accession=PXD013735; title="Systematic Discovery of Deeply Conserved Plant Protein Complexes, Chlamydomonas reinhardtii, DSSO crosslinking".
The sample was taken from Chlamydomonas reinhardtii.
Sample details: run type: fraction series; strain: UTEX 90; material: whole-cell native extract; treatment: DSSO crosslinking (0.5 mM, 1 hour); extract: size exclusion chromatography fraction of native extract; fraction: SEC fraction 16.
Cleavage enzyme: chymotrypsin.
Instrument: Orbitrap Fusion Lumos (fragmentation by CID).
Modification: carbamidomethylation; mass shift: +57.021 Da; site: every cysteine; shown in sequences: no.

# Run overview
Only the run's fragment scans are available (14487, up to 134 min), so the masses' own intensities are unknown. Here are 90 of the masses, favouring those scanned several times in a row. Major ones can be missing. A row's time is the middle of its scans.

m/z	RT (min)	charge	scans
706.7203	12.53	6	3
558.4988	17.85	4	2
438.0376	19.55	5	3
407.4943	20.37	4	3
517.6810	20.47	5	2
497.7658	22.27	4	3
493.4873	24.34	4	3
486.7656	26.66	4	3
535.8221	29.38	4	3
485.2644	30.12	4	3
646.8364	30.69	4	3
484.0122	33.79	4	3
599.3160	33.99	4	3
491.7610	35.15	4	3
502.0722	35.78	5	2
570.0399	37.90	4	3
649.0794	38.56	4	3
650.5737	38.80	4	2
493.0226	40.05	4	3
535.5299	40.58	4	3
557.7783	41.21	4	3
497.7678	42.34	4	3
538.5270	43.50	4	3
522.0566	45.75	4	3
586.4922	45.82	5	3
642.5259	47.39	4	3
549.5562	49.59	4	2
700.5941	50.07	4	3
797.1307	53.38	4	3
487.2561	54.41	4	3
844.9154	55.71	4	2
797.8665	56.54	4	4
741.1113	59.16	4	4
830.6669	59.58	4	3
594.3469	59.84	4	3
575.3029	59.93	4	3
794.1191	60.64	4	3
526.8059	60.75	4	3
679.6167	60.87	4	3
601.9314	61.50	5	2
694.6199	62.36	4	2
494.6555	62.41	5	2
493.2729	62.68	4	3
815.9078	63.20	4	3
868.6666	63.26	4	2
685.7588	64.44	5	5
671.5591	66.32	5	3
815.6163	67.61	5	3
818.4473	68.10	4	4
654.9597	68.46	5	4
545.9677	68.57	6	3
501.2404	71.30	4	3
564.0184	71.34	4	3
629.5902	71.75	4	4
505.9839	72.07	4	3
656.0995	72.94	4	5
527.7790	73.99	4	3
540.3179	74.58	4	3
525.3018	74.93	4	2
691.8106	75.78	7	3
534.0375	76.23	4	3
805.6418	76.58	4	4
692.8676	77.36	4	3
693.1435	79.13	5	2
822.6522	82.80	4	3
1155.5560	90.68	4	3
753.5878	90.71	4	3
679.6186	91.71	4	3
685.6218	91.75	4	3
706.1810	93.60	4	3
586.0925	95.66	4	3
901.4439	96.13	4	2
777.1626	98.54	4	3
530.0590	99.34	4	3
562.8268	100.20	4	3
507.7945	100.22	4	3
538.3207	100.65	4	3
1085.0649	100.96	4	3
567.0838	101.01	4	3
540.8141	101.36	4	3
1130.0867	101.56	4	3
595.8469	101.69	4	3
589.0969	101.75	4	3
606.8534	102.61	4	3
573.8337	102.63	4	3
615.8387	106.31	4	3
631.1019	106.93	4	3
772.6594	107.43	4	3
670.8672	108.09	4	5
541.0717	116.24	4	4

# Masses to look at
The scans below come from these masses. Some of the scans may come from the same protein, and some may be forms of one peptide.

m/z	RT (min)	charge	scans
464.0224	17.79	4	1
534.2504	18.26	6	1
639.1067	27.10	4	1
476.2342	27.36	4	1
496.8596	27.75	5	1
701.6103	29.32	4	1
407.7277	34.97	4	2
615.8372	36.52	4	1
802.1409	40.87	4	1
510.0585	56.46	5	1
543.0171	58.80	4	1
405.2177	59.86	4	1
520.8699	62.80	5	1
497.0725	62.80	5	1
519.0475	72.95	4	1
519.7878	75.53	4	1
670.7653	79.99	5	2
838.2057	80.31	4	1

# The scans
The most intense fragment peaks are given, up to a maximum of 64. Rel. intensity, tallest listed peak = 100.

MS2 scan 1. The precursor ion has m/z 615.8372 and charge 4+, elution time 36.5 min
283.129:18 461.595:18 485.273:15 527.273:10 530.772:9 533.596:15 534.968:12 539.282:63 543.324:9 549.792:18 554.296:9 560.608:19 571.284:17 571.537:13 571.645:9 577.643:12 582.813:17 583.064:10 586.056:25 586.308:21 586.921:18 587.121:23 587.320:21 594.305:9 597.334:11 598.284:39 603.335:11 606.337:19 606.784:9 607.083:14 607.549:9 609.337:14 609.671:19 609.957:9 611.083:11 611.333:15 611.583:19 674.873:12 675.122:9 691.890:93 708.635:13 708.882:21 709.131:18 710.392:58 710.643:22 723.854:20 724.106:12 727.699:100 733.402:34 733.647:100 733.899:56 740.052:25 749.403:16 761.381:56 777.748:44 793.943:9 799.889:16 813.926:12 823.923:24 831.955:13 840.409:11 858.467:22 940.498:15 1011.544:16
Possible peptides:
1. KLTSQKFEDPAEGEEVVRRKL at M+1: fairly high, 90%
Source protein: H(+)-transporting two-sector ATPase (CHLRE_10g461050v5, A8I164)
What each peak is:
283.129 18 ?
461.595 18 y12³⁺
485.273 15 ?
527.273 10 ?
530.772 9 b9-NH3²⁺
533.596 15 ?
534.968 12 ?
539.282 63 b9²⁺
543.324 9 y9²⁺
549.792 18 ?
554.296 9 ?
560.608 19 ?
571.284 17 ?
571.537 13 ?
571.645 9 ?
577.643 12 ?
582.813 17 ?
583.064 10 ?
586.056 25 ?
586.308 21 ?
586.921 18 ?
587.121 23 ?
587.320 21 ?
594.305 9 ?
597.334 11 ?
598.284 39 ?
603.335 11 ?
606.337 19 ?
606.784 9 ?
607.083 14 ?
607.549 9 ?
609.337 14 ?
609.671 19 ?
609.957 9 ?
611.083 11 precursor-H2O⁴⁺
611.333 15 precursor-NH3⁴⁺
611.583 19 precursor-NH3⁴⁺+i
674.873 12 ?
675.122 9 ?
691.890 93 y12²⁺
708.635 13 ?
708.882 21 ?
709.131 18 ?
710.392 58 ?
710.643 22 ?
723.854 20 ?
724.106 12 ?
727.699 100 ?
733.402 34 ?
733.647 100 ?
733.899 56 ?
740.052 25 y19³⁺
749.403 16 y13²⁺
761.381 56 ?
777.748 44 y20³⁺
793.943 9 ?
799.889 16 ?
813.926 12 y14²⁺
823.923 24 ?
831.955 13 ?
840.409 11 ?
858.467 22 ?
940.498 15 ?
1011.544 16 ?

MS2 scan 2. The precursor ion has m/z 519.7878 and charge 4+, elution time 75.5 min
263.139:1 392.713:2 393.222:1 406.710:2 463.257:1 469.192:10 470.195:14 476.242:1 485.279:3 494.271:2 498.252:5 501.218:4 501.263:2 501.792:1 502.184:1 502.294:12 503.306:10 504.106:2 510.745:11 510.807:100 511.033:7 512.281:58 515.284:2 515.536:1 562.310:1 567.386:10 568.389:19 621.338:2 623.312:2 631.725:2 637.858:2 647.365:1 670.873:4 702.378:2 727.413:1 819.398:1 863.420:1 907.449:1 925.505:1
Possible peptides:
1. VGKDALAETDKIVLETARF: fairly high, 90%
Source protein: H(+)-transporting two-sector ATPase (CHLRE_10g461050v5, A8I164)
What each peak is:
263.139 1 ?
392.713 2 b8²⁺
393.222 1 y3
406.710 2 ?
463.257 1 ?
469.192 10 ?
470.195 14 ?
476.242 1 ?
485.279 3 b14³⁺
494.271 2 y4
498.252 5 ?
501.218 4 ?
501.263 2 ?
501.792 1 ?
502.184 1 ?
502.294 12 ?
503.306 10 ?
504.106 2 ?
510.745 11 ?
510.807 100 ?
511.033 7 ?
512.281 58 ?
515.284 2 precursor-H2O⁴⁺
515.536 1 precursor-NH3⁴⁺
562.310 1 ?
567.386 10 ?
568.389 19 ?
621.338 2 b12²⁺
623.312 2 y5
631.725 2 ?
637.858 2 y11-H2O²⁺
647.365 1 ?
670.873 4 b13²⁺
702.378 2 y12-H2O²⁺
727.413 1 b14²⁺
819.398 1 ?
863.420 1 ?
907.449 1 ?
925.505 1 ?

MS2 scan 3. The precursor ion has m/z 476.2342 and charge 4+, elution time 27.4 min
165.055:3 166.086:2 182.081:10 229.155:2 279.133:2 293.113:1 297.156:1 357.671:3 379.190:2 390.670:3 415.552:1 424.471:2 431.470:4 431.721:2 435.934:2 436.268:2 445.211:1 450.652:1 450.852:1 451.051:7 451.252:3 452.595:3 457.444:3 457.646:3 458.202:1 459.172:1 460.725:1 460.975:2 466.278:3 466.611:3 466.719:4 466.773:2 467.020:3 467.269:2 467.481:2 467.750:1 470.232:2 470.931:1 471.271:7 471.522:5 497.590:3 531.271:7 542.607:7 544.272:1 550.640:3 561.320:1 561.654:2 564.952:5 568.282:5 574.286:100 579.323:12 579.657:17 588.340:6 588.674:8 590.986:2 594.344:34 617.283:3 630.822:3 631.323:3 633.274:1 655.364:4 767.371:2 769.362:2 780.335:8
Possible peptides:
1. KRFM[Oxidation]DAELQQRATEY: medium, 80%
Source protein: Clathrin adaptor alpha/beta/gamma-adaptin appendage Ig-like subdomain domain-containing protein (CHLRE_12g488850v5, A0A2K3D282), if the peptide is right
What each peak is:
165.055 3 ?
166.086 2 ?
182.081 10 y1
229.155 2 ?
279.133 2 ?
293.113 1 y2-H2O
297.156 1 ?
357.671 3 ?
379.190 2 b9³⁺
390.670 3 ?
415.552 1 ?
424.471 2 ?
431.470 4 ?
431.721 2 ?
435.934 2 ?
436.268 2 ?
445.211 1 ?
450.652 1 ?
450.852 1 ?
451.051 7 ?
451.252 3 ?
452.595 3 ?
457.444 3 ?
457.646 3 ?
458.202 1 ?
459.172 1 ?
460.725 1 ?
460.975 2 ?
466.278 3 ?
466.611 3 ?
466.719 4 ?
466.773 2 ?
467.020 3 ?
467.269 2 ?
467.481 2 ?
467.750 1 ?
470.232 2 ?
470.931 1 ?
471.271 7 ?
471.522 5 ?
497.590 3 b12³⁺
531.271 7 b13³⁺
542.607 7 ?
544.272 1 ?
550.640 3 ?
561.320 1 ?
561.654 2 ?
564.952 5 ?
568.282 5 b9²⁺
574.286 100 b14³⁺
579.323 12 ?
579.657 17 ?
588.340 6 ?
588.674 8 ?
590.986 2 ?
594.344 34 ?
617.283 3 ?
630.822 3 ?
631.323 3 ?
633.274 1 ?
655.364 4 ?
767.371 2 y6
769.362 2 ?
780.335 8 ?

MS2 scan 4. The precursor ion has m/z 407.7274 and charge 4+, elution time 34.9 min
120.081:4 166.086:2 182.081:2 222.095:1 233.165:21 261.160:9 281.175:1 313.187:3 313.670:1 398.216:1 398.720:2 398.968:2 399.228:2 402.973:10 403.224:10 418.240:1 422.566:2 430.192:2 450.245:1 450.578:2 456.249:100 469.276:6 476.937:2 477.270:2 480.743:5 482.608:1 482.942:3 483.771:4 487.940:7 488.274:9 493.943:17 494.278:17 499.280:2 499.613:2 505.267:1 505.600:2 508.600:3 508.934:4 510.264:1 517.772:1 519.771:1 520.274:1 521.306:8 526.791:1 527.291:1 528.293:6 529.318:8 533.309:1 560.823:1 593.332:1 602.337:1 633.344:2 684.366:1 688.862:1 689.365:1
Possible peptides:
1. FLTGGVDKRTIEKY at M+1: fairly high, 90%
Source protein: Tr-type G domain-containing protein (CHLRE_06g284750v5, A0A2K3DPW5)
What each peak is:
120.081 4 immonium F
166.086 2 ?
182.081 2 y1
222.095 1 ?
233.165 21 a2
261.160 9 b2
281.175 1 ?
313.187 3 y7³⁺
313.670 1 ?
398.216 1 ?
398.720 2 ?
398.968 2 ?
399.228 2 ?
402.973 10 precursor-H2O⁴⁺
403.224 10 precursor-NH3⁴⁺
418.240 1 ?
422.566 2 y11³⁺
430.192 2 ?
450.245 1 ?
450.578 2 ?
456.249 100 y12³⁺
469.276 6 y7²⁺
476.937 2 ?
477.270 2 ?
480.743 5 ?
482.608 1 b13³⁺
482.942 3 b13³⁺+i
483.771 4 ?
487.940 7 ?
488.274 9 ?
493.943 17 y13³⁺
494.278 17 y13³⁺+i
499.280 2 ?
499.613 2 ?
505.267 1 ?
505.600 2 ?
508.600 3 ?
508.934 4 ?
510.264 1 ?
517.772 1 ?
519.771 1 ?
520.274 1 ?
521.306 8 ?
526.791 1 y8²⁺
527.291 1 y8²⁺+i
528.293 6 ?
529.318 8 ?
533.309 1 ?
560.823 1 ?
593.332 1 ?
602.337 1 ?
633.344 2 y11²⁺
684.366 1 ?
688.862 1 ?
689.365 1 ?

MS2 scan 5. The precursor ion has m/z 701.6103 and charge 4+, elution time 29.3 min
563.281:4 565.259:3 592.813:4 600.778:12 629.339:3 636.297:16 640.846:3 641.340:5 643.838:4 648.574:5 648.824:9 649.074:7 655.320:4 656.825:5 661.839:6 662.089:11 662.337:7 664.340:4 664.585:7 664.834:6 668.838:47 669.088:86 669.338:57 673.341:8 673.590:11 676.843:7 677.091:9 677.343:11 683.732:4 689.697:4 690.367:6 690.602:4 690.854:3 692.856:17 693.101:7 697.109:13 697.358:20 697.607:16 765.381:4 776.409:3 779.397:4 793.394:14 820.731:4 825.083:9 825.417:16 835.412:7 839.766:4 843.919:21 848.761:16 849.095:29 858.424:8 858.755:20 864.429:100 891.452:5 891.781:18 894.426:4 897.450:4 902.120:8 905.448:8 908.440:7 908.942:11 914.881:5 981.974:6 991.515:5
Possible peptides:
1. VISARKGEFETGFERGGQTREHAQL: high, 99%
Source protein: Tr-type G domain-containing protein (CHLRE_06g284750v5, A0A2K3DPW5)
What each peak is:
563.281 4 ?
565.259 3 ?
592.813 4 ?
600.778 12 ?
629.339 3 b12-H2O²⁺
636.297 16 ?
640.846 3 ?
641.340 5 ?
643.838 4 ?
648.574 5 y23⁴⁺
648.824 9 y23⁴⁺+i
649.074 7 y23⁴⁺+2i
655.320 4 ?
656.825 5 ?
661.839 6 ?
662.089 11 ?
662.337 7 ?
664.340 4 ?
664.585 7 ?
664.834 6 ?
668.838 47 ?
669.088 86 ?
669.338 57 ?
673.341 8 ?
673.590 11 ?
676.843 7 y24⁴⁺
677.091 9 y24⁴⁺+i
677.343 11 y24⁴⁺+2i
683.732 4 ?
689.697 4 ?
690.367 6 ?
690.602 4 ?
690.854 3 ?
692.856 17 ?
693.101 7 ?
697.109 13 precursor-H2O⁴⁺
697.358 20 precursor-NH3⁴⁺
697.607 16 precursor-NH3⁴⁺+i
765.381 4 ?
776.409 3 ?
779.397 4 b21³⁺
793.394 14 y14²⁺
820.731 4 ?
825.083 9 b22³⁺
825.417 16 b22³⁺+i
835.412 7 y22³⁺
839.766 4 ?
843.919 21 y15²⁺
848.761 16 b23³⁺
849.095 29 b23³⁺+i
858.424 8 ?
858.755 20 ?
864.429 100 y23³⁺
891.452 5 b24³⁺
891.781 18 ?
894.426 4 ?
897.450 4 ?
902.120 8 y24³⁺
905.448 8 ?
908.440 7 y16²⁺
908.942 11 y16²⁺+i
914.881 5 ?
981.974 6 y17²⁺
991.515 5 ?

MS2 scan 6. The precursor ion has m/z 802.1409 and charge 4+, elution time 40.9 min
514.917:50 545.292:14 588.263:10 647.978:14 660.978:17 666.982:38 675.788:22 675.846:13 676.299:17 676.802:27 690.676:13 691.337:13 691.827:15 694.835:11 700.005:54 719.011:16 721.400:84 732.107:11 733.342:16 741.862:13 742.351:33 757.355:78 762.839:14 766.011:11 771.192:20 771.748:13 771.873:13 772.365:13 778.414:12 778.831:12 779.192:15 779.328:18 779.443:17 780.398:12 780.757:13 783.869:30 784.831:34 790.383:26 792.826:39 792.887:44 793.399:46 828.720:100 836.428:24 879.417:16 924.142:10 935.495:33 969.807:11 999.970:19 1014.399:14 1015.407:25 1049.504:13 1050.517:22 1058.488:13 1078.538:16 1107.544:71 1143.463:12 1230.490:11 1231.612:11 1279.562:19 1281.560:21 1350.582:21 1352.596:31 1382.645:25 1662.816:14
Possible peptides:
1. RRATEEGSGAAARGGDSAGPSGVGDVDLRATGGF at M+1: fairly high, 90%
Source protein: Kinesin-like protein KLP1 (KLP1, P46870)
What each peak is:
514.917 50 b16³⁺
545.292 14 ?
588.263 10 ?
647.978 14 b21³⁺
660.978 17 ?
666.982 38 b22³⁺
675.788 22 ?
675.846 13 ?
676.299 17 ?
676.802 27 ?
690.676 13 ?
691.337 13 ?
691.827 15 ?
694.835 11 ?
700.005 54 b23³⁺
719.011 16 b24³⁺
721.400 84 y7
732.107 11 ?
733.342 16 ?
741.862 13 ?
742.351 33 ?
757.355 78 b25³⁺
762.839 14 ?
766.011 11 ?
771.192 20 ?
771.748 13 ?
771.873 13 b16²⁺
772.365 13 ?
778.414 12 ?
778.831 12 ?
779.192 15 ?
779.328 18 ?
779.443 17 ?
780.398 12 ?
780.757 13 ?
783.869 30 ?
784.831 34 ?
790.383 26 b26³⁺
792.826 39 ?
792.887 44 ?
793.399 46 ?
828.720 100 b27³⁺
836.428 24 y8
879.417 16 b19²⁺
924.142 10 ?
935.495 33 y9
969.807 11 ?
999.970 19 b22²⁺
1014.399 14 ?
1015.407 25 ?
1049.504 13 b23²⁺
1050.517 22 y10
1058.488 13 ?
1078.538 16 ?
1107.544 71 y11
1143.463 12 ?
1230.490 11 ?
1231.612 11 ?
1279.562 19 ?
1281.560 21 ?
1350.582 21 ?
1352.596 31 ?
1382.645 25 ?
1662.816 14 y18

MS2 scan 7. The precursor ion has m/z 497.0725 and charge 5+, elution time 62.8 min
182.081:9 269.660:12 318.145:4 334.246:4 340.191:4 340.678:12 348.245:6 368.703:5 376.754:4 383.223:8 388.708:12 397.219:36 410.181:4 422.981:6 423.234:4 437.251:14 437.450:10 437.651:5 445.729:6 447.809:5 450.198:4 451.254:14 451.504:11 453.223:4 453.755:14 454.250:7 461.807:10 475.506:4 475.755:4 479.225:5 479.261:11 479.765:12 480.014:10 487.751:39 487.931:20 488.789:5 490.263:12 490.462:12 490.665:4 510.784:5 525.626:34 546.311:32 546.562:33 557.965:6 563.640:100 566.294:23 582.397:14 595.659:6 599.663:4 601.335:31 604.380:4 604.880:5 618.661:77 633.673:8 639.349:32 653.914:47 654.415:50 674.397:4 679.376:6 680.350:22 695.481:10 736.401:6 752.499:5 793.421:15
Possible peptides:
1. AHFPININIENQGKKVEIRNF: fairly high, 90%
Source protein: Large ribosomal subunit protein uL6 alpha-beta domain-containing protein (CHLRE_12g494050v5, A8JDP4)
What each peak is:
182.081 9 ?
269.660 12 ?
318.145 4 ?
334.246 4 ?
340.191 4 ?
340.678 12 b6²⁺
348.245 6 ?
368.703 5 ?
376.754 4 ?
383.223 8 ?
388.708 12 b7-NH3²⁺
397.219 36 b7²⁺
410.181 4 ?
422.981 6 ?
423.234 4 ?
437.251 14 ?
437.450 10 ?
437.651 5 ?
445.729 6 b8-NH3²⁺
447.809 5 ?
450.198 4 ?
451.254 14 ?
451.504 11 ?
453.223 4 b4
453.755 14 ?
454.250 7 ?
461.807 10 ?
475.506 4 ?
475.755 4 ?
479.225 5 ?
479.261 11 ?
479.765 12 ?
480.014 10 ?
487.751 39 ?
487.931 20 y12³⁺
488.789 5 ?
490.263 12 ?
490.462 12 ?
490.665 4 ?
510.784 5 b9²⁺
525.626 34 y13³⁺
546.311 32 ?
546.562 33 ?
557.965 6 ?
563.640 100 y14³⁺
566.294 23 ?
582.397 14 ?
595.659 6 ?
599.663 4 ?
601.335 31 y15³⁺
604.380 4 ?
604.880 5 ?
618.661 77 ?
633.673 8 ?
639.349 32 y16³⁺
653.914 47 ?
654.415 50 ?
674.397 4 ?
679.376 6 ?
680.350 22 b6
695.481 10 ?
736.401 6 ?
752.499 5 ?
793.421 15 ?

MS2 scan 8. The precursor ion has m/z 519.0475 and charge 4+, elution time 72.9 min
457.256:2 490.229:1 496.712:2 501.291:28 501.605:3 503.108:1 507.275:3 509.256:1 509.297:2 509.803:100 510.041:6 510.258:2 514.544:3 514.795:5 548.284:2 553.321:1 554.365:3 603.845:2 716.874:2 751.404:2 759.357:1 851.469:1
Possible peptides:
1. LAKGALPSETVENLLRKAY: low, 60%
Source protein: 30S ribosomal protein S16, chloroplastic (CHLRE_12g494450v5, A8JDN8), if the peptide is right
What each peak is:
457.256 2 ?
490.229 1 ?
496.712 2 ?
501.291 28 ?
501.605 3 ?
503.108 1 ?
507.275 3 y13³⁺
509.256 1 ?
509.297 2 ?
509.803 100 ?
510.041 6 ?
510.258 2 ?
514.544 3 precursor-H2O⁴⁺
514.795 5 precursor-NH3⁴⁺
548.284 2 ?
553.321 1 y9²⁺
554.365 3 b6
603.845 2 y10²⁺
716.874 2 ?
751.404 2 y13-H2O²⁺
759.357 1 ?
851.469 1 ?

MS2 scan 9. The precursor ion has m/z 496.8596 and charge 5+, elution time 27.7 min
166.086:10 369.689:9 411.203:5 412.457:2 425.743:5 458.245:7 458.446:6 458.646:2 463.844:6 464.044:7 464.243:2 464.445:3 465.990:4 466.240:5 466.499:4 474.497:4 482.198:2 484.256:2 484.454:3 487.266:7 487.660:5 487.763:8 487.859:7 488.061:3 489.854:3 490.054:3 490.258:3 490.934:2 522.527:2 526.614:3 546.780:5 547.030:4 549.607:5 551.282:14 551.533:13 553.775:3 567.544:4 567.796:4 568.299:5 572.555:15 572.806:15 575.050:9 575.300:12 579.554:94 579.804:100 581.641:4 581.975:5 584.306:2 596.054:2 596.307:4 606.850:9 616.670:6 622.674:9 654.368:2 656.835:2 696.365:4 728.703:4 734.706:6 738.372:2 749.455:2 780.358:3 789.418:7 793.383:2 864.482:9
Possible peptides:
1. VNHKCVPVGDKSSTHQKALDLF: fairly high, 90%
Source protein: Glucosamine/galactosamine-6-phosphate isomerase domain-containing protein (CHLRE_08g370650v5, A0A2K3DH97)
What each peak is:
166.086 10 y1
369.689 9 b6²⁺
411.203 5 ?
412.457 2 ?
425.743 5 ?
458.245 7 ?
458.446 6 ?
458.646 2 ?
463.844 6 ?
464.044 7 ?
464.243 2 ?
464.445 3 ?
465.990 4 ?
466.240 5 ?
466.499 4 ?
474.497 4 ?
482.198 2 ?
484.256 2 ?
484.454 3 ?
487.266 7 ?
487.660 5 ?
487.763 8 ?
487.859 7 ?
488.061 3 ?
489.854 3 ?
490.054 3 ?
490.258 3 ?
490.934 2 ?
522.527 2 ?
526.614 3 ?
546.780 5 ?
547.030 4 ?
549.607 5 b15³⁺
551.282 14 ?
551.533 13 ?
553.775 3 b10²⁺
567.544 4 ?
567.796 4 ?
568.299 5 ?
572.555 15 ?
572.806 15 ?
575.050 9 ?
575.300 12 ?
579.554 94 ?
579.804 100 ?
581.641 4 y16³⁺
581.975 5 y16³⁺+i
584.306 2 ?
596.054 2 ?
596.307 4 ?
606.850 9 ?
616.670 6 ?
622.674 9 ?
654.368 2 ?
656.835 2 ?
696.365 4 b19³⁺
728.703 4 ?
734.706 6 b20³⁺
738.372 2 b6
749.455 2 ?
780.358 3 ?
789.418 7 ?
793.383 2 ?
864.482 9 ?

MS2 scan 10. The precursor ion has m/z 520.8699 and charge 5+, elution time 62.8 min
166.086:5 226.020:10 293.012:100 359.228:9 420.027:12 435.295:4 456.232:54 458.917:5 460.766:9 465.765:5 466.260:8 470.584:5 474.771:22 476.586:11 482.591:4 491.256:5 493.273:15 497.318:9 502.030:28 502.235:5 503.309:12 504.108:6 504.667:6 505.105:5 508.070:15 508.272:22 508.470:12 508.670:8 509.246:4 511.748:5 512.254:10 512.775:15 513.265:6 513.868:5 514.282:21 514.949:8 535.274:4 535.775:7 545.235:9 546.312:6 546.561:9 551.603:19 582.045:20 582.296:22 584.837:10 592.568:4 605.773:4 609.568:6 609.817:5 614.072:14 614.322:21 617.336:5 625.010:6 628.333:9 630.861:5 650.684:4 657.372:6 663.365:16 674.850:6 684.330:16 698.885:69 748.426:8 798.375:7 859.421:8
Possible peptides:
1. FKSSREELM[Oxidation]KDIGDLSKKISGSE: low, 60%
Source protein: Cyanobacterial aminoacyl-tRNA synthetase CAAD domain-containing protein (CHLRE_05g233950v5, A0A2K3DRS1), if the peptide is right
What each peak is:
166.086 5 ?
226.020 10 ?
293.012 100 ?
359.228 9 ?
420.027 12 ?
435.295 4 ?
456.232 54 ?
458.917 5 ?
460.766 9 ?
465.765 5 y9-H2O²⁺
466.260 8 y9-NH3²⁺
470.584 5 ?
474.771 22 y9²⁺
476.586 11 ?
482.591 4 ?
491.256 5 ?
493.273 15 ?
497.318 9 ?
502.030 28 ?
502.235 5 ?
503.309 12 ?
504.108 6 ?
504.667 6 ?
505.105 5 ?
508.070 15 precursor-CH4SO⁵⁺
508.272 22 precursor-CH4SO⁵⁺+i
508.470 12 precursor-CH4SO⁵⁺+2i
508.670 8 precursor-CH4SO⁵⁺+3i
509.246 4 ?
511.748 5 ?
512.254 10 ?
512.775 15 ?
513.265 6 b13³⁺
513.868 5 ?
514.282 21 ?
514.949 8 ?
535.274 4 ?
535.775 7 ?
545.235 9 ?
546.312 6 ?
546.561 9 ?
551.603 19 b14³⁺
582.045 20 ?
582.296 22 ?
584.837 10 ?
592.568 4 ?
605.773 4 ?
609.568 6 ?
609.817 5 ?
614.072 14 ?
614.322 21 ?
617.336 5 y12²⁺
625.010 6 ?
628.333 9 ?
630.861 5 ?
650.684 4 ?
657.372 6 ?
663.365 16 ?
674.850 6 y13²⁺
684.330 16 b11²⁺
698.885 69 ?
748.426 8 y7
798.375 7 ?
859.421 8 ?

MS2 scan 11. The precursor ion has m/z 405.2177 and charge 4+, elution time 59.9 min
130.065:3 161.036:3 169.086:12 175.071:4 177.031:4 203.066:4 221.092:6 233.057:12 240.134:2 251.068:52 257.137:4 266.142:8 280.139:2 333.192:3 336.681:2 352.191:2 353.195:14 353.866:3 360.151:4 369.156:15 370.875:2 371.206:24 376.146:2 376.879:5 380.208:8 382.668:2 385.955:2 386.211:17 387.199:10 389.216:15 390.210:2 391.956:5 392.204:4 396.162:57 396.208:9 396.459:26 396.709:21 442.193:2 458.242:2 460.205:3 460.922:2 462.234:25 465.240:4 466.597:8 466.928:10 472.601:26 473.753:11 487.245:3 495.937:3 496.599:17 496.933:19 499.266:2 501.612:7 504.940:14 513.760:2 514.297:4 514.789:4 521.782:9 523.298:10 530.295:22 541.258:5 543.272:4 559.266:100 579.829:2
Possible peptides:
1. DSEKVLKDLQEKW: high, 99%
Source protein: Cyanobacterial aminoacyl-tRNA synthetase CAAD domain-containing protein (CHLRE_05g233950v5, A0A2K3DRS1)
What each peak is:
130.065 3 ?
161.036 3 ?
169.086 12 ?
175.071 4 a2
177.031 4 ?
203.066 4 b2
221.092 6 ?
233.057 12 ?
240.134 2 ?
251.068 52 ?
257.137 4 ?
266.142 8 ?
280.139 2 b5²⁺
333.192 3 y2
336.681 2 b6²⁺
352.191 2 y5²⁺
353.195 14 ?
353.866 3 y8³⁺
360.151 4 ?
369.156 15 ?
370.875 2 ?
371.206 24 ?
376.146 2 ?
376.879 5 ?
380.208 8 ?
382.668 2 ?
385.955 2 ?
386.211 17 b10³⁺
387.199 10 ?
389.216 15 ?
390.210 2 ?
391.956 5 ?
392.204 4 ?
396.162 57 ?
396.208 9 ?
396.459 26 ?
396.709 21 ?
442.193 2 b4-H2O
458.242 2 b8²⁺
460.205 3 b4
460.922 2 ?
462.234 25 y3
465.240 4 y7-NH3²⁺
466.597 8 ?
466.928 10 ?
472.601 26 y11³⁺
473.753 11 y7²⁺
487.245 3 ?
495.937 3 ?
496.599 17 ?
496.933 19 ?
499.266 2 ?
501.612 7 y12³⁺
504.940 14 ?
513.760 2 ?
514.297 4 ?
514.789 4 b9²⁺
521.782 9 y8-NH3²⁺
523.298 10 ?
530.295 22 y8²⁺
541.258 5 b5-H2O
543.272 4 ?
559.266 100 b5
579.829 2 y9²⁺

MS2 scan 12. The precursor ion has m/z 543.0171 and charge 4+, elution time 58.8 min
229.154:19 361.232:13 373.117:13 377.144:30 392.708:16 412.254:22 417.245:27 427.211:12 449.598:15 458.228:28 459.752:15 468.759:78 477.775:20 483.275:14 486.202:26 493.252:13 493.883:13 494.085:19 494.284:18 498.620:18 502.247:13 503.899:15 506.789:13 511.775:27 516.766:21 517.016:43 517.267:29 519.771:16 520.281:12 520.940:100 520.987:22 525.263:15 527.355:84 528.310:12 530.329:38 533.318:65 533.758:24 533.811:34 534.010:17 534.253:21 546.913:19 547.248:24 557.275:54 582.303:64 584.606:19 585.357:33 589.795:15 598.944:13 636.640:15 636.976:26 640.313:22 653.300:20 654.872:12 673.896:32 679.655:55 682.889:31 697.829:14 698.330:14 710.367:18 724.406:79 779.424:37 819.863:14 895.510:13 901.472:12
Possible peptides:
1. SGKGRVSYDDLTDDELREL at M+1: high, 99%
Source protein: Kinesin-like protein KLP1 (KLP1, P46870)
What each peak is:
229.154 19 ?
361.232 13 ?
373.117 13 ?
377.144 30 ?
392.708 16 ?
412.254 22 ?
417.245 27 y3
427.211 12 b12³⁺
449.598 15 ?
458.228 28 ?
459.752 15 ?
468.759 78 ?
477.775 20 ?
483.275 14 ?
486.202 26 ?
493.252 13 ?
493.883 13 ?
494.085 19 ?
494.284 18 ?
498.620 18 ?
502.247 13 ?
503.899 15 b14³⁺
506.789 13 ?
511.775 27 ?
516.766 21 ?
517.016 43 ?
517.267 29 ?
519.771 16 ?
520.281 12 ?
520.940 100 ?
520.987 22 ?
525.263 15 ?
527.355 84 ?
528.310 12 ?
530.329 38 y4
533.318 65 ?
533.758 24 ?
533.811 34 ?
534.010 17 ?
534.253 21 ?
546.913 19 b15³⁺
547.248 24 b15³⁺+i
557.275 54 ?
582.303 64 ?
584.606 19 b16³⁺
585.357 33 ?
589.795 15 b11²⁺
598.944 13 ?
636.640 15 b17³⁺
636.976 26 b17³⁺+i
640.313 22 b12²⁺
653.300 20 ?
654.872 12 ?
673.896 32 ?
679.655 55 b18³⁺
682.889 31 ?
697.829 14 b13²⁺
698.330 14 b13²⁺+i
710.367 18 ?
724.406 79 ?
779.424 37 ?
819.863 14 b15²⁺
895.510 13 ?
901.472 12 ?

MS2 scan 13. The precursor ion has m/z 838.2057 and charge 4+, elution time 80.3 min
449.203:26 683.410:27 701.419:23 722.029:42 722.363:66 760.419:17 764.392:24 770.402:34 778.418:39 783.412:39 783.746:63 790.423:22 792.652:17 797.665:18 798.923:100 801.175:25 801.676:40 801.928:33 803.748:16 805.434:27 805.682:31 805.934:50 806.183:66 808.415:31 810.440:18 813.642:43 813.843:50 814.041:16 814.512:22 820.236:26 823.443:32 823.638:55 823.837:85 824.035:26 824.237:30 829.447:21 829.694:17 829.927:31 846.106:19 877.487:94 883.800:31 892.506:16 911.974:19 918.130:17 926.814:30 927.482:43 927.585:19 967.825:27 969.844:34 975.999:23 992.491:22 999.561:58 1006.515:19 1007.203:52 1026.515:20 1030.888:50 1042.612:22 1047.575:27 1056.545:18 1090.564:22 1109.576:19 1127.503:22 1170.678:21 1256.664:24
Possible peptides:
1. KLPRFLEDEQPKDPEQTKQDLIEKIAQL: high, 99%
Source protein: Uncharacterized protein (CHLRE_06g278195v5, A8J906)
What each peak is:
449.203 26 ?
683.410 27 y6-H2O
701.419 23 y6
722.029 42 ?
722.363 66 ?
760.419 17 ?
764.392 24 ?
770.402 34 ?
778.418 39 ?
783.412 39 ?
783.746 63 ?
790.423 22 ?
792.652 17 ?
797.665 18 ?
798.923 100 b13²⁺
801.175 25 ?
801.676 40 ?
801.928 33 ?
803.748 16 ?
805.434 27 ?
805.682 31 ?
805.934 50 ?
806.183 66 y27⁴⁺
808.415 31 b20³⁺
810.440 18 ?
813.642 43 ?
813.843 50 ?
814.041 16 ?
814.512 22 ?
820.236 26 ?
823.443 32 ?
823.638 55 ?
823.837 85 ?
824.035 26 ?
824.237 30 ?
829.447 21 ?
829.694 17 ?
829.927 31 ?
846.106 19 b21³⁺
877.487 94 y15²⁺
883.800 31 b22³⁺
892.506 16 ?
911.974 19 b15²⁺
918.130 17 ?
926.814 30 b23³⁺
927.482 43 ?
927.585 19 y8
967.825 27 ?
969.844 34 ?
975.999 23 b16²⁺
992.491 22 ?
999.561 58 b8
1006.515 19 ?
1007.203 52 b25³⁺
1026.515 20 b17²⁺
1030.888 50 b26³⁺
1042.612 22 y9
1047.575 27 y18²⁺
1056.545 18 ?
1090.564 22 b18²⁺
1109.576 19 ?
1127.503 22 ?
1170.678 21 y10
1256.664 24 b10

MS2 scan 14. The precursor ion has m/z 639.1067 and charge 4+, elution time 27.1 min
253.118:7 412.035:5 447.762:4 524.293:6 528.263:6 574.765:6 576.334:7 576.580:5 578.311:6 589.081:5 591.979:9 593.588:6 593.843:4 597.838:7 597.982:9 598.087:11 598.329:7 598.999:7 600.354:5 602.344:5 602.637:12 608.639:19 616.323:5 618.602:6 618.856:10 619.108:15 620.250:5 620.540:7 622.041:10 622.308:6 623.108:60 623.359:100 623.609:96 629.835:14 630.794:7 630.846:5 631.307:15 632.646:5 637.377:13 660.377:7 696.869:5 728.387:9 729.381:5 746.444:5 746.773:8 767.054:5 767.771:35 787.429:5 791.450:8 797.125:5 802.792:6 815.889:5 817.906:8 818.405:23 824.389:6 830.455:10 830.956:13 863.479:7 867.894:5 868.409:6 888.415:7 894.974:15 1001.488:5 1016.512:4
Possible peptides:
1. RQPAALKEGEVGPM[Oxidation]RRPVLAKSF: fairly high, 90%
Source protein: Uncharacterized protein (CHLRE_07g352000v5, A0A2K3DLE7)
What each peak is:
253.118 7 y2
412.035 5 ?
447.762 4 b8²⁺
524.293 6 b5
528.263 6 ?
574.765 6 ?
576.334 7 ?
576.580 5 ?
578.311 6 ?
589.081 5 ?
591.979 9 ?
593.588 6 ?
593.843 4 ?
597.838 7 ?
597.982 9 ?
598.087 11 ?
598.329 7 b16³⁺
598.999 7 ?
600.354 5 ?
602.344 5 ?
602.637 12 ?
608.639 19 ?
616.323 5 ?
618.602 6 ?
618.856 10 ?
619.108 15 ?
620.250 5 ?
620.540 7 ?
622.041 10 ?
622.308 6 ?
623.108 60 precursor-CH4SO⁴⁺
623.359 100 precursor-CH4SO⁴⁺+i
623.609 96 precursor-CH4SO⁴⁺+2i
629.835 14 ?
630.794 7 ?
630.846 5 ?
631.307 15 ?
632.646 5 ?
637.377 13 b6
660.377 7 ?
696.869 5 ?
728.387 9 ?
729.381 5 ?
746.444 5 ?
746.773 8 ?
767.054 5 ?
767.771 35 b21³⁺
787.429 5 ?
791.450 8 ?
797.125 5 ?
802.792 6 ?
815.889 5 ?
817.906 8 ?
818.405 23 ?
824.389 6 ?
830.455 10 y15²⁺
830.956 13 y15²⁺+i
863.479 7 ?
867.894 5 ?
868.409 6 ?
888.415 7 ?
894.974 15 y16²⁺
1001.488 5 ?
1016.512 4 ?

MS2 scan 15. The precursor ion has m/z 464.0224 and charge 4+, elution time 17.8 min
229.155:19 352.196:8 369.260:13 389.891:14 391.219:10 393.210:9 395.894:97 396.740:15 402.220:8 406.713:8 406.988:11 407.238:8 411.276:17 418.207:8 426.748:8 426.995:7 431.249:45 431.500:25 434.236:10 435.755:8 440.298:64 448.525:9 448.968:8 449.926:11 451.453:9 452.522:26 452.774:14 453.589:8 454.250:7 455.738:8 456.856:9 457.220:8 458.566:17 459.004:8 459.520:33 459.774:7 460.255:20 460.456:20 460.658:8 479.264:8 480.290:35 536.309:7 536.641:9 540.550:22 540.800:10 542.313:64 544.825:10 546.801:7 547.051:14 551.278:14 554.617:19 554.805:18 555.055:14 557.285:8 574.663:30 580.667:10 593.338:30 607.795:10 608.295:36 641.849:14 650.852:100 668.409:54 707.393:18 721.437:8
Possible peptides:
1. RLVAIDSKKRRDGEPL: fairly high, 90%
Source protein: 30S ribosomal protein S16, chloroplastic (CHLRE_12g494450v5, A8JDN8)
What each peak is:
229.155 19 y2
352.196 8 ?
369.260 13 b3
389.891 14 ?
391.219 10 ?
393.210 9 ?
395.894 97 y10³⁺
396.740 15 ?
402.220 8 ?
406.713 8 ?
406.988 11 ?
407.238 8 ?
411.276 17 ?
418.207 8 ?
426.748 8 ?
426.995 7 ?
431.249 45 ?
431.500 25 ?
434.236 10 y11³⁺
435.755 8 ?
440.298 64 b4
448.525 9 ?
448.968 8 ?
449.926 11 ?
451.453 9 ?
452.522 26 ?
452.774 14 ?
453.589 8 ?
454.250 7 ?
455.738 8 ?
456.856 9 ?
457.220 8 ?
458.566 17 ?
459.004 8 ?
459.520 33 precursor-H2O⁴⁺
459.774 7 precursor-H2O⁴⁺+i
460.255 20 ?
460.456 20 ?
460.658 8 ?
479.264 8 ?
480.290 35 b12³⁺
536.309 7 ?
536.641 9 ?
540.550 22 ?
540.800 10 ?
542.313 64 b14³⁺
544.825 10 ?
546.801 7 ?
547.051 14 ?
551.278 14 ?
554.617 19 ?
554.805 18 ?
555.055 14 ?
557.285 8 ?
574.663 30 b15³⁺
580.667 10 ?
593.338 30 y10²⁺
607.795 10 ?
608.295 36 ?
641.849 14 y11-H2O²⁺
650.852 100 y11²⁺
668.409 54 b6
707.393 18 y12²⁺
721.437 8 ?

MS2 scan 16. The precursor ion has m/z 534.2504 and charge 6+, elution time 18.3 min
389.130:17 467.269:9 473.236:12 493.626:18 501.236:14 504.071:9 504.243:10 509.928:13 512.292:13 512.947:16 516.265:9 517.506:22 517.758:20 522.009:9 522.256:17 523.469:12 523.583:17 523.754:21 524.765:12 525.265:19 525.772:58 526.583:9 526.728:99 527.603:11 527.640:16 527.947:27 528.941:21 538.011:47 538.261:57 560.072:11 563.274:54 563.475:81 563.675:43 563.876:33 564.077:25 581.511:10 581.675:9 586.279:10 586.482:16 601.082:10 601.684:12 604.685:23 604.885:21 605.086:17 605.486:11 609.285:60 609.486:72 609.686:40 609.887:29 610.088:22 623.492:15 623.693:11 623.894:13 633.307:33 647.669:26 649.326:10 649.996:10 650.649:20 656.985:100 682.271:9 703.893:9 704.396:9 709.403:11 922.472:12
Possible peptides: unidentified

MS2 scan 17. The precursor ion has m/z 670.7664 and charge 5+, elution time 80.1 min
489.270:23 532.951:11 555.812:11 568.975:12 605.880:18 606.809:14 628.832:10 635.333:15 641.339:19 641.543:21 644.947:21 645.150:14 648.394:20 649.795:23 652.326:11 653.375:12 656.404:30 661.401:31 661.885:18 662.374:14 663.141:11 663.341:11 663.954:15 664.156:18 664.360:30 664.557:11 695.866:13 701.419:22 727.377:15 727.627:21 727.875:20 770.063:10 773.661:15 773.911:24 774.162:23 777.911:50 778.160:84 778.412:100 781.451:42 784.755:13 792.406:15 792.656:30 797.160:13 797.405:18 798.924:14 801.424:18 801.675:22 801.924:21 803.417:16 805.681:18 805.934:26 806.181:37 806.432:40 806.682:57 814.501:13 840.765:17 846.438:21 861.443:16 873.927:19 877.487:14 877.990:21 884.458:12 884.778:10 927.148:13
Same neutral mass as scan 13, in a different charge state and at about the same time. The peaks in common include scan 13's b13²⁺, y6 and y15²⁺.
Possible peptides:
1. KLPRFLEDEQPKDPEQTKQDLIEKIAQL: low, 60%
Source protein: Uncharacterized protein (CHLRE_06g278195v5, A8J906), if the peptide is right
What each peak is:
489.270 23 ?
532.951 11 b13³⁺
555.812 11 ?
568.975 12 ?
605.880 18 ?
606.809 14 ?
628.832 10 b10²⁺
635.333 15 ?
641.339 19 ?
641.543 21 ?
644.947 21 ?
645.150 14 ?
648.394 20 ?
649.795 23 ?
652.326 11 ?
653.375 12 ?
656.404 30 ?
661.401 31 ?
661.885 18 ?
662.374 14 ?
663.141 11 ?
663.341 11 ?
663.954 15 ?
664.156 18 ?
664.360 30 ?
664.557 11 ?
695.866 13 ?
701.419 22 y6
727.377 15 b18³⁺
727.627 21 ?
727.875 20 ?
770.063 10 b19³⁺
773.661 15 ?
773.911 24 ?
774.162 23 ?
777.911 50 ?
778.160 84 ?
778.412 100 ?
781.451 42 ?
784.755 13 ?
792.406 15 ?
792.656 30 ?
797.160 13 ?
797.405 18 ?
798.924 14 b13²⁺
801.424 18 ?
801.675 22 ?
801.924 21 ?
803.417 16 ?
805.681 18 ?
805.934 26 ?
806.181 37 ?
806.432 40 ?
806.682 57 ?
814.501 13 y7
840.765 17 ?
846.438 21 ?
861.443 16 ?
873.927 19 ?
877.487 14 y15²⁺
877.990 21 y15²⁺+i
884.458 12 ?
884.778 10 ?
927.148 13 ?

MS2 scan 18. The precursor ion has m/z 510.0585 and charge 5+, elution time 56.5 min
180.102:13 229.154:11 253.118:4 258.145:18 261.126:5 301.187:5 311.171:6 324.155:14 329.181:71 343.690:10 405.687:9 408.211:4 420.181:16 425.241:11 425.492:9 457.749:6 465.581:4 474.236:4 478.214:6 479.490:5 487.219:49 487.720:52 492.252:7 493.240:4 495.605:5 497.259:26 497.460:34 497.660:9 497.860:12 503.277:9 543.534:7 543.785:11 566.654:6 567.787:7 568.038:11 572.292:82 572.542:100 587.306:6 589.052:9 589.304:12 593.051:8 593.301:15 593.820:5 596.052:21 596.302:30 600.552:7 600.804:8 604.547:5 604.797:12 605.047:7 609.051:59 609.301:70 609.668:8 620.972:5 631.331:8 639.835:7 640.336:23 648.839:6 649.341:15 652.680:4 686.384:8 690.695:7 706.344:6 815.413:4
Possible peptides:
1. IM[Oxidation]DTNEEERVKGITVEVGRAHF: fairly high, 90%
Source protein: Tr-type G domain-containing protein (CHLRE_06g284750v5, A0A2K3DPW5)
What each peak is:
180.102 13 ?
229.154 11 ?
253.118 4 ?
258.145 18 ?
261.126 5 b2
301.187 5 ?
311.171 6 ?
324.155 14 ?
329.181 71 ?
343.690 10 y6²⁺
405.687 9 ?
408.211 4 y7²⁺
420.181 16 ?
425.241 11 ?
425.492 9 ?
457.749 6 y8²⁺
465.581 4 ?
474.236 4 ?
478.214 6 ?
479.490 5 ?
487.219 49 ?
487.720 52 ?
492.252 7 ?
493.240 4 ?
495.605 5 ?
497.259 26 precursor-CH4SO⁵⁺
497.460 34 precursor-CH4SO⁵⁺+i
497.660 9 precursor-CH4SO⁵⁺+2i
497.860 12 precursor-CH4SO⁵⁺+3i
503.277 9 ?
543.534 7 ?
543.785 11 ?
566.654 6 y15³⁺
567.787 7 ?
568.038 11 ?
572.292 82 ?
572.542 100 ?
587.306 6 y5
589.052 9 ?
589.304 12 ?
593.051 8 ?
593.301 15 ?
593.820 5 ?
596.052 21 ?
596.302 30 ?
600.552 7 ?
600.804 8 ?
604.547 5 ?
604.797 12 ?
605.047 7 ?
609.051 59 ?
609.301 70 ?
609.668 8 y16³⁺
620.972 5 b16³⁺
631.331 8 ?
639.835 7 ?
640.336 23 ?
648.839 6 ?
649.341 15 ?
652.680 4 y17³⁺
686.384 8 ?
690.695 7 y18³⁺
706.344 6 ?
815.413 4 y7

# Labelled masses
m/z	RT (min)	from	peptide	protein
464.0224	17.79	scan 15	RLVAIDSKKRRDGEPL	30S ribosomal protein S16, chloroplastic (A8JDN8)
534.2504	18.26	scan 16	unlabelled	-
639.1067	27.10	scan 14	RQPAALKEGEVGPM[Oxidation]RRPVLAKSF	Uncharacterized protein (A0A2K3DLE7)
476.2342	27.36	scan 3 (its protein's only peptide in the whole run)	KRFM[Oxidation]DAELQQRATEY (uncertain)	Clathrin adaptor alpha/beta/gamma-adaptin appendage Ig-like subdomain domain-containing protein (A0A2K3D282), if the peptide is right (rests on one peptide)
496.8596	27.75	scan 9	VNHKCVPVGDKSSTHQKALDLF	Glucosamine/galactosamine-6-phosphate isomerase domain-containing protein (A0A2K3DH97)
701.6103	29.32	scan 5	VISARKGEFETGFERGGQTREHAQL	Tr-type G domain-containing protein (A0A2K3DPW5)
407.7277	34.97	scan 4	FLTGGVDKRTIEKY at M+1	Tr-type G domain-containing protein (A0A2K3DPW5)
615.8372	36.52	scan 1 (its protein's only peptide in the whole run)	KLTSQKFEDPAEGEEVVRRKL at M+1	H(+)-transporting two-sector ATPase (A8I164) (rests on one peptide)
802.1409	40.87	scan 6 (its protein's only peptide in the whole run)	RRATEEGSGAAARGGDSAGPSGVGDVDLRATGGF at M+1	KLP1 (rests on one peptide)
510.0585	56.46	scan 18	IM[Oxidation]DTNEEERVKGITVEVGRAHF	Tr-type G domain-containing protein (A0A2K3DPW5)
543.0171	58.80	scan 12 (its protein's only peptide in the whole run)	SGKGRVSYDDLTDDELREL at M+1	KLP1 (rests on one peptide)
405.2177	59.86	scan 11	DSEKVLKDLQEKW	Cyanobacterial aminoacyl-tRNA synthetase CAAD domain-containing protein (A0A2K3DRS1)
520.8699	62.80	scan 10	FKSSREELM[Oxidation]KDIGDLSKKISGSE (uncertain)	Cyanobacterial aminoacyl-tRNA synthetase CAAD domain-containing protein (A0A2K3DRS1), if the peptide is right
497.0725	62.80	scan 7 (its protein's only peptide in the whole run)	AHFPININIENQGKKVEIRNF	Large ribosomal subunit protein uL6 alpha-beta domain-containing protein (A8JDP4) (rests on one peptide)
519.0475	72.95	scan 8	LAKGALPSETVENLLRKAY (uncertain)	30S ribosomal protein S16, chloroplastic (A8JDN8), if the peptide is right
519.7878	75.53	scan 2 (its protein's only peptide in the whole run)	VGKDALAETDKIVLETARF	H(+)-transporting two-sector ATPase (A8I164) (rests on one peptide)
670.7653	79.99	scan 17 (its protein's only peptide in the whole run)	KLPRFLEDEQPKDPEQTKQDLIEKIAQL (uncertain)	Uncharacterized protein (A8J906), if the peptide is right (rests on one peptide)
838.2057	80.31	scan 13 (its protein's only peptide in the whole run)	KLPRFLEDEQPKDPEQTKQDLIEKIAQL	Uncharacterized protein (A8J906) (rests on one peptide)

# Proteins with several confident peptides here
- Scans 1 and 2: 2 peptides of H(+)-transporting two-sector ATPase (CHLRE_10g461050v5, A8I164). These scans cover residues 490-508 and 577-597 of its 616 residues.
- Scans 4, 5 and 18: 3 peptides of Tr-type G domain-containing protein (CHLRE_06g284750v5, A0A2K3DPW5). These scans cover residues 165-178, 195-216 and 251-275 of its 574 residues.
- Scans 6 and 12: 2 peptides of Kinesin-like protein KLP1 (KLP1, P46870). These scans cover residues 372-390 and 441-474 of its 776 residues.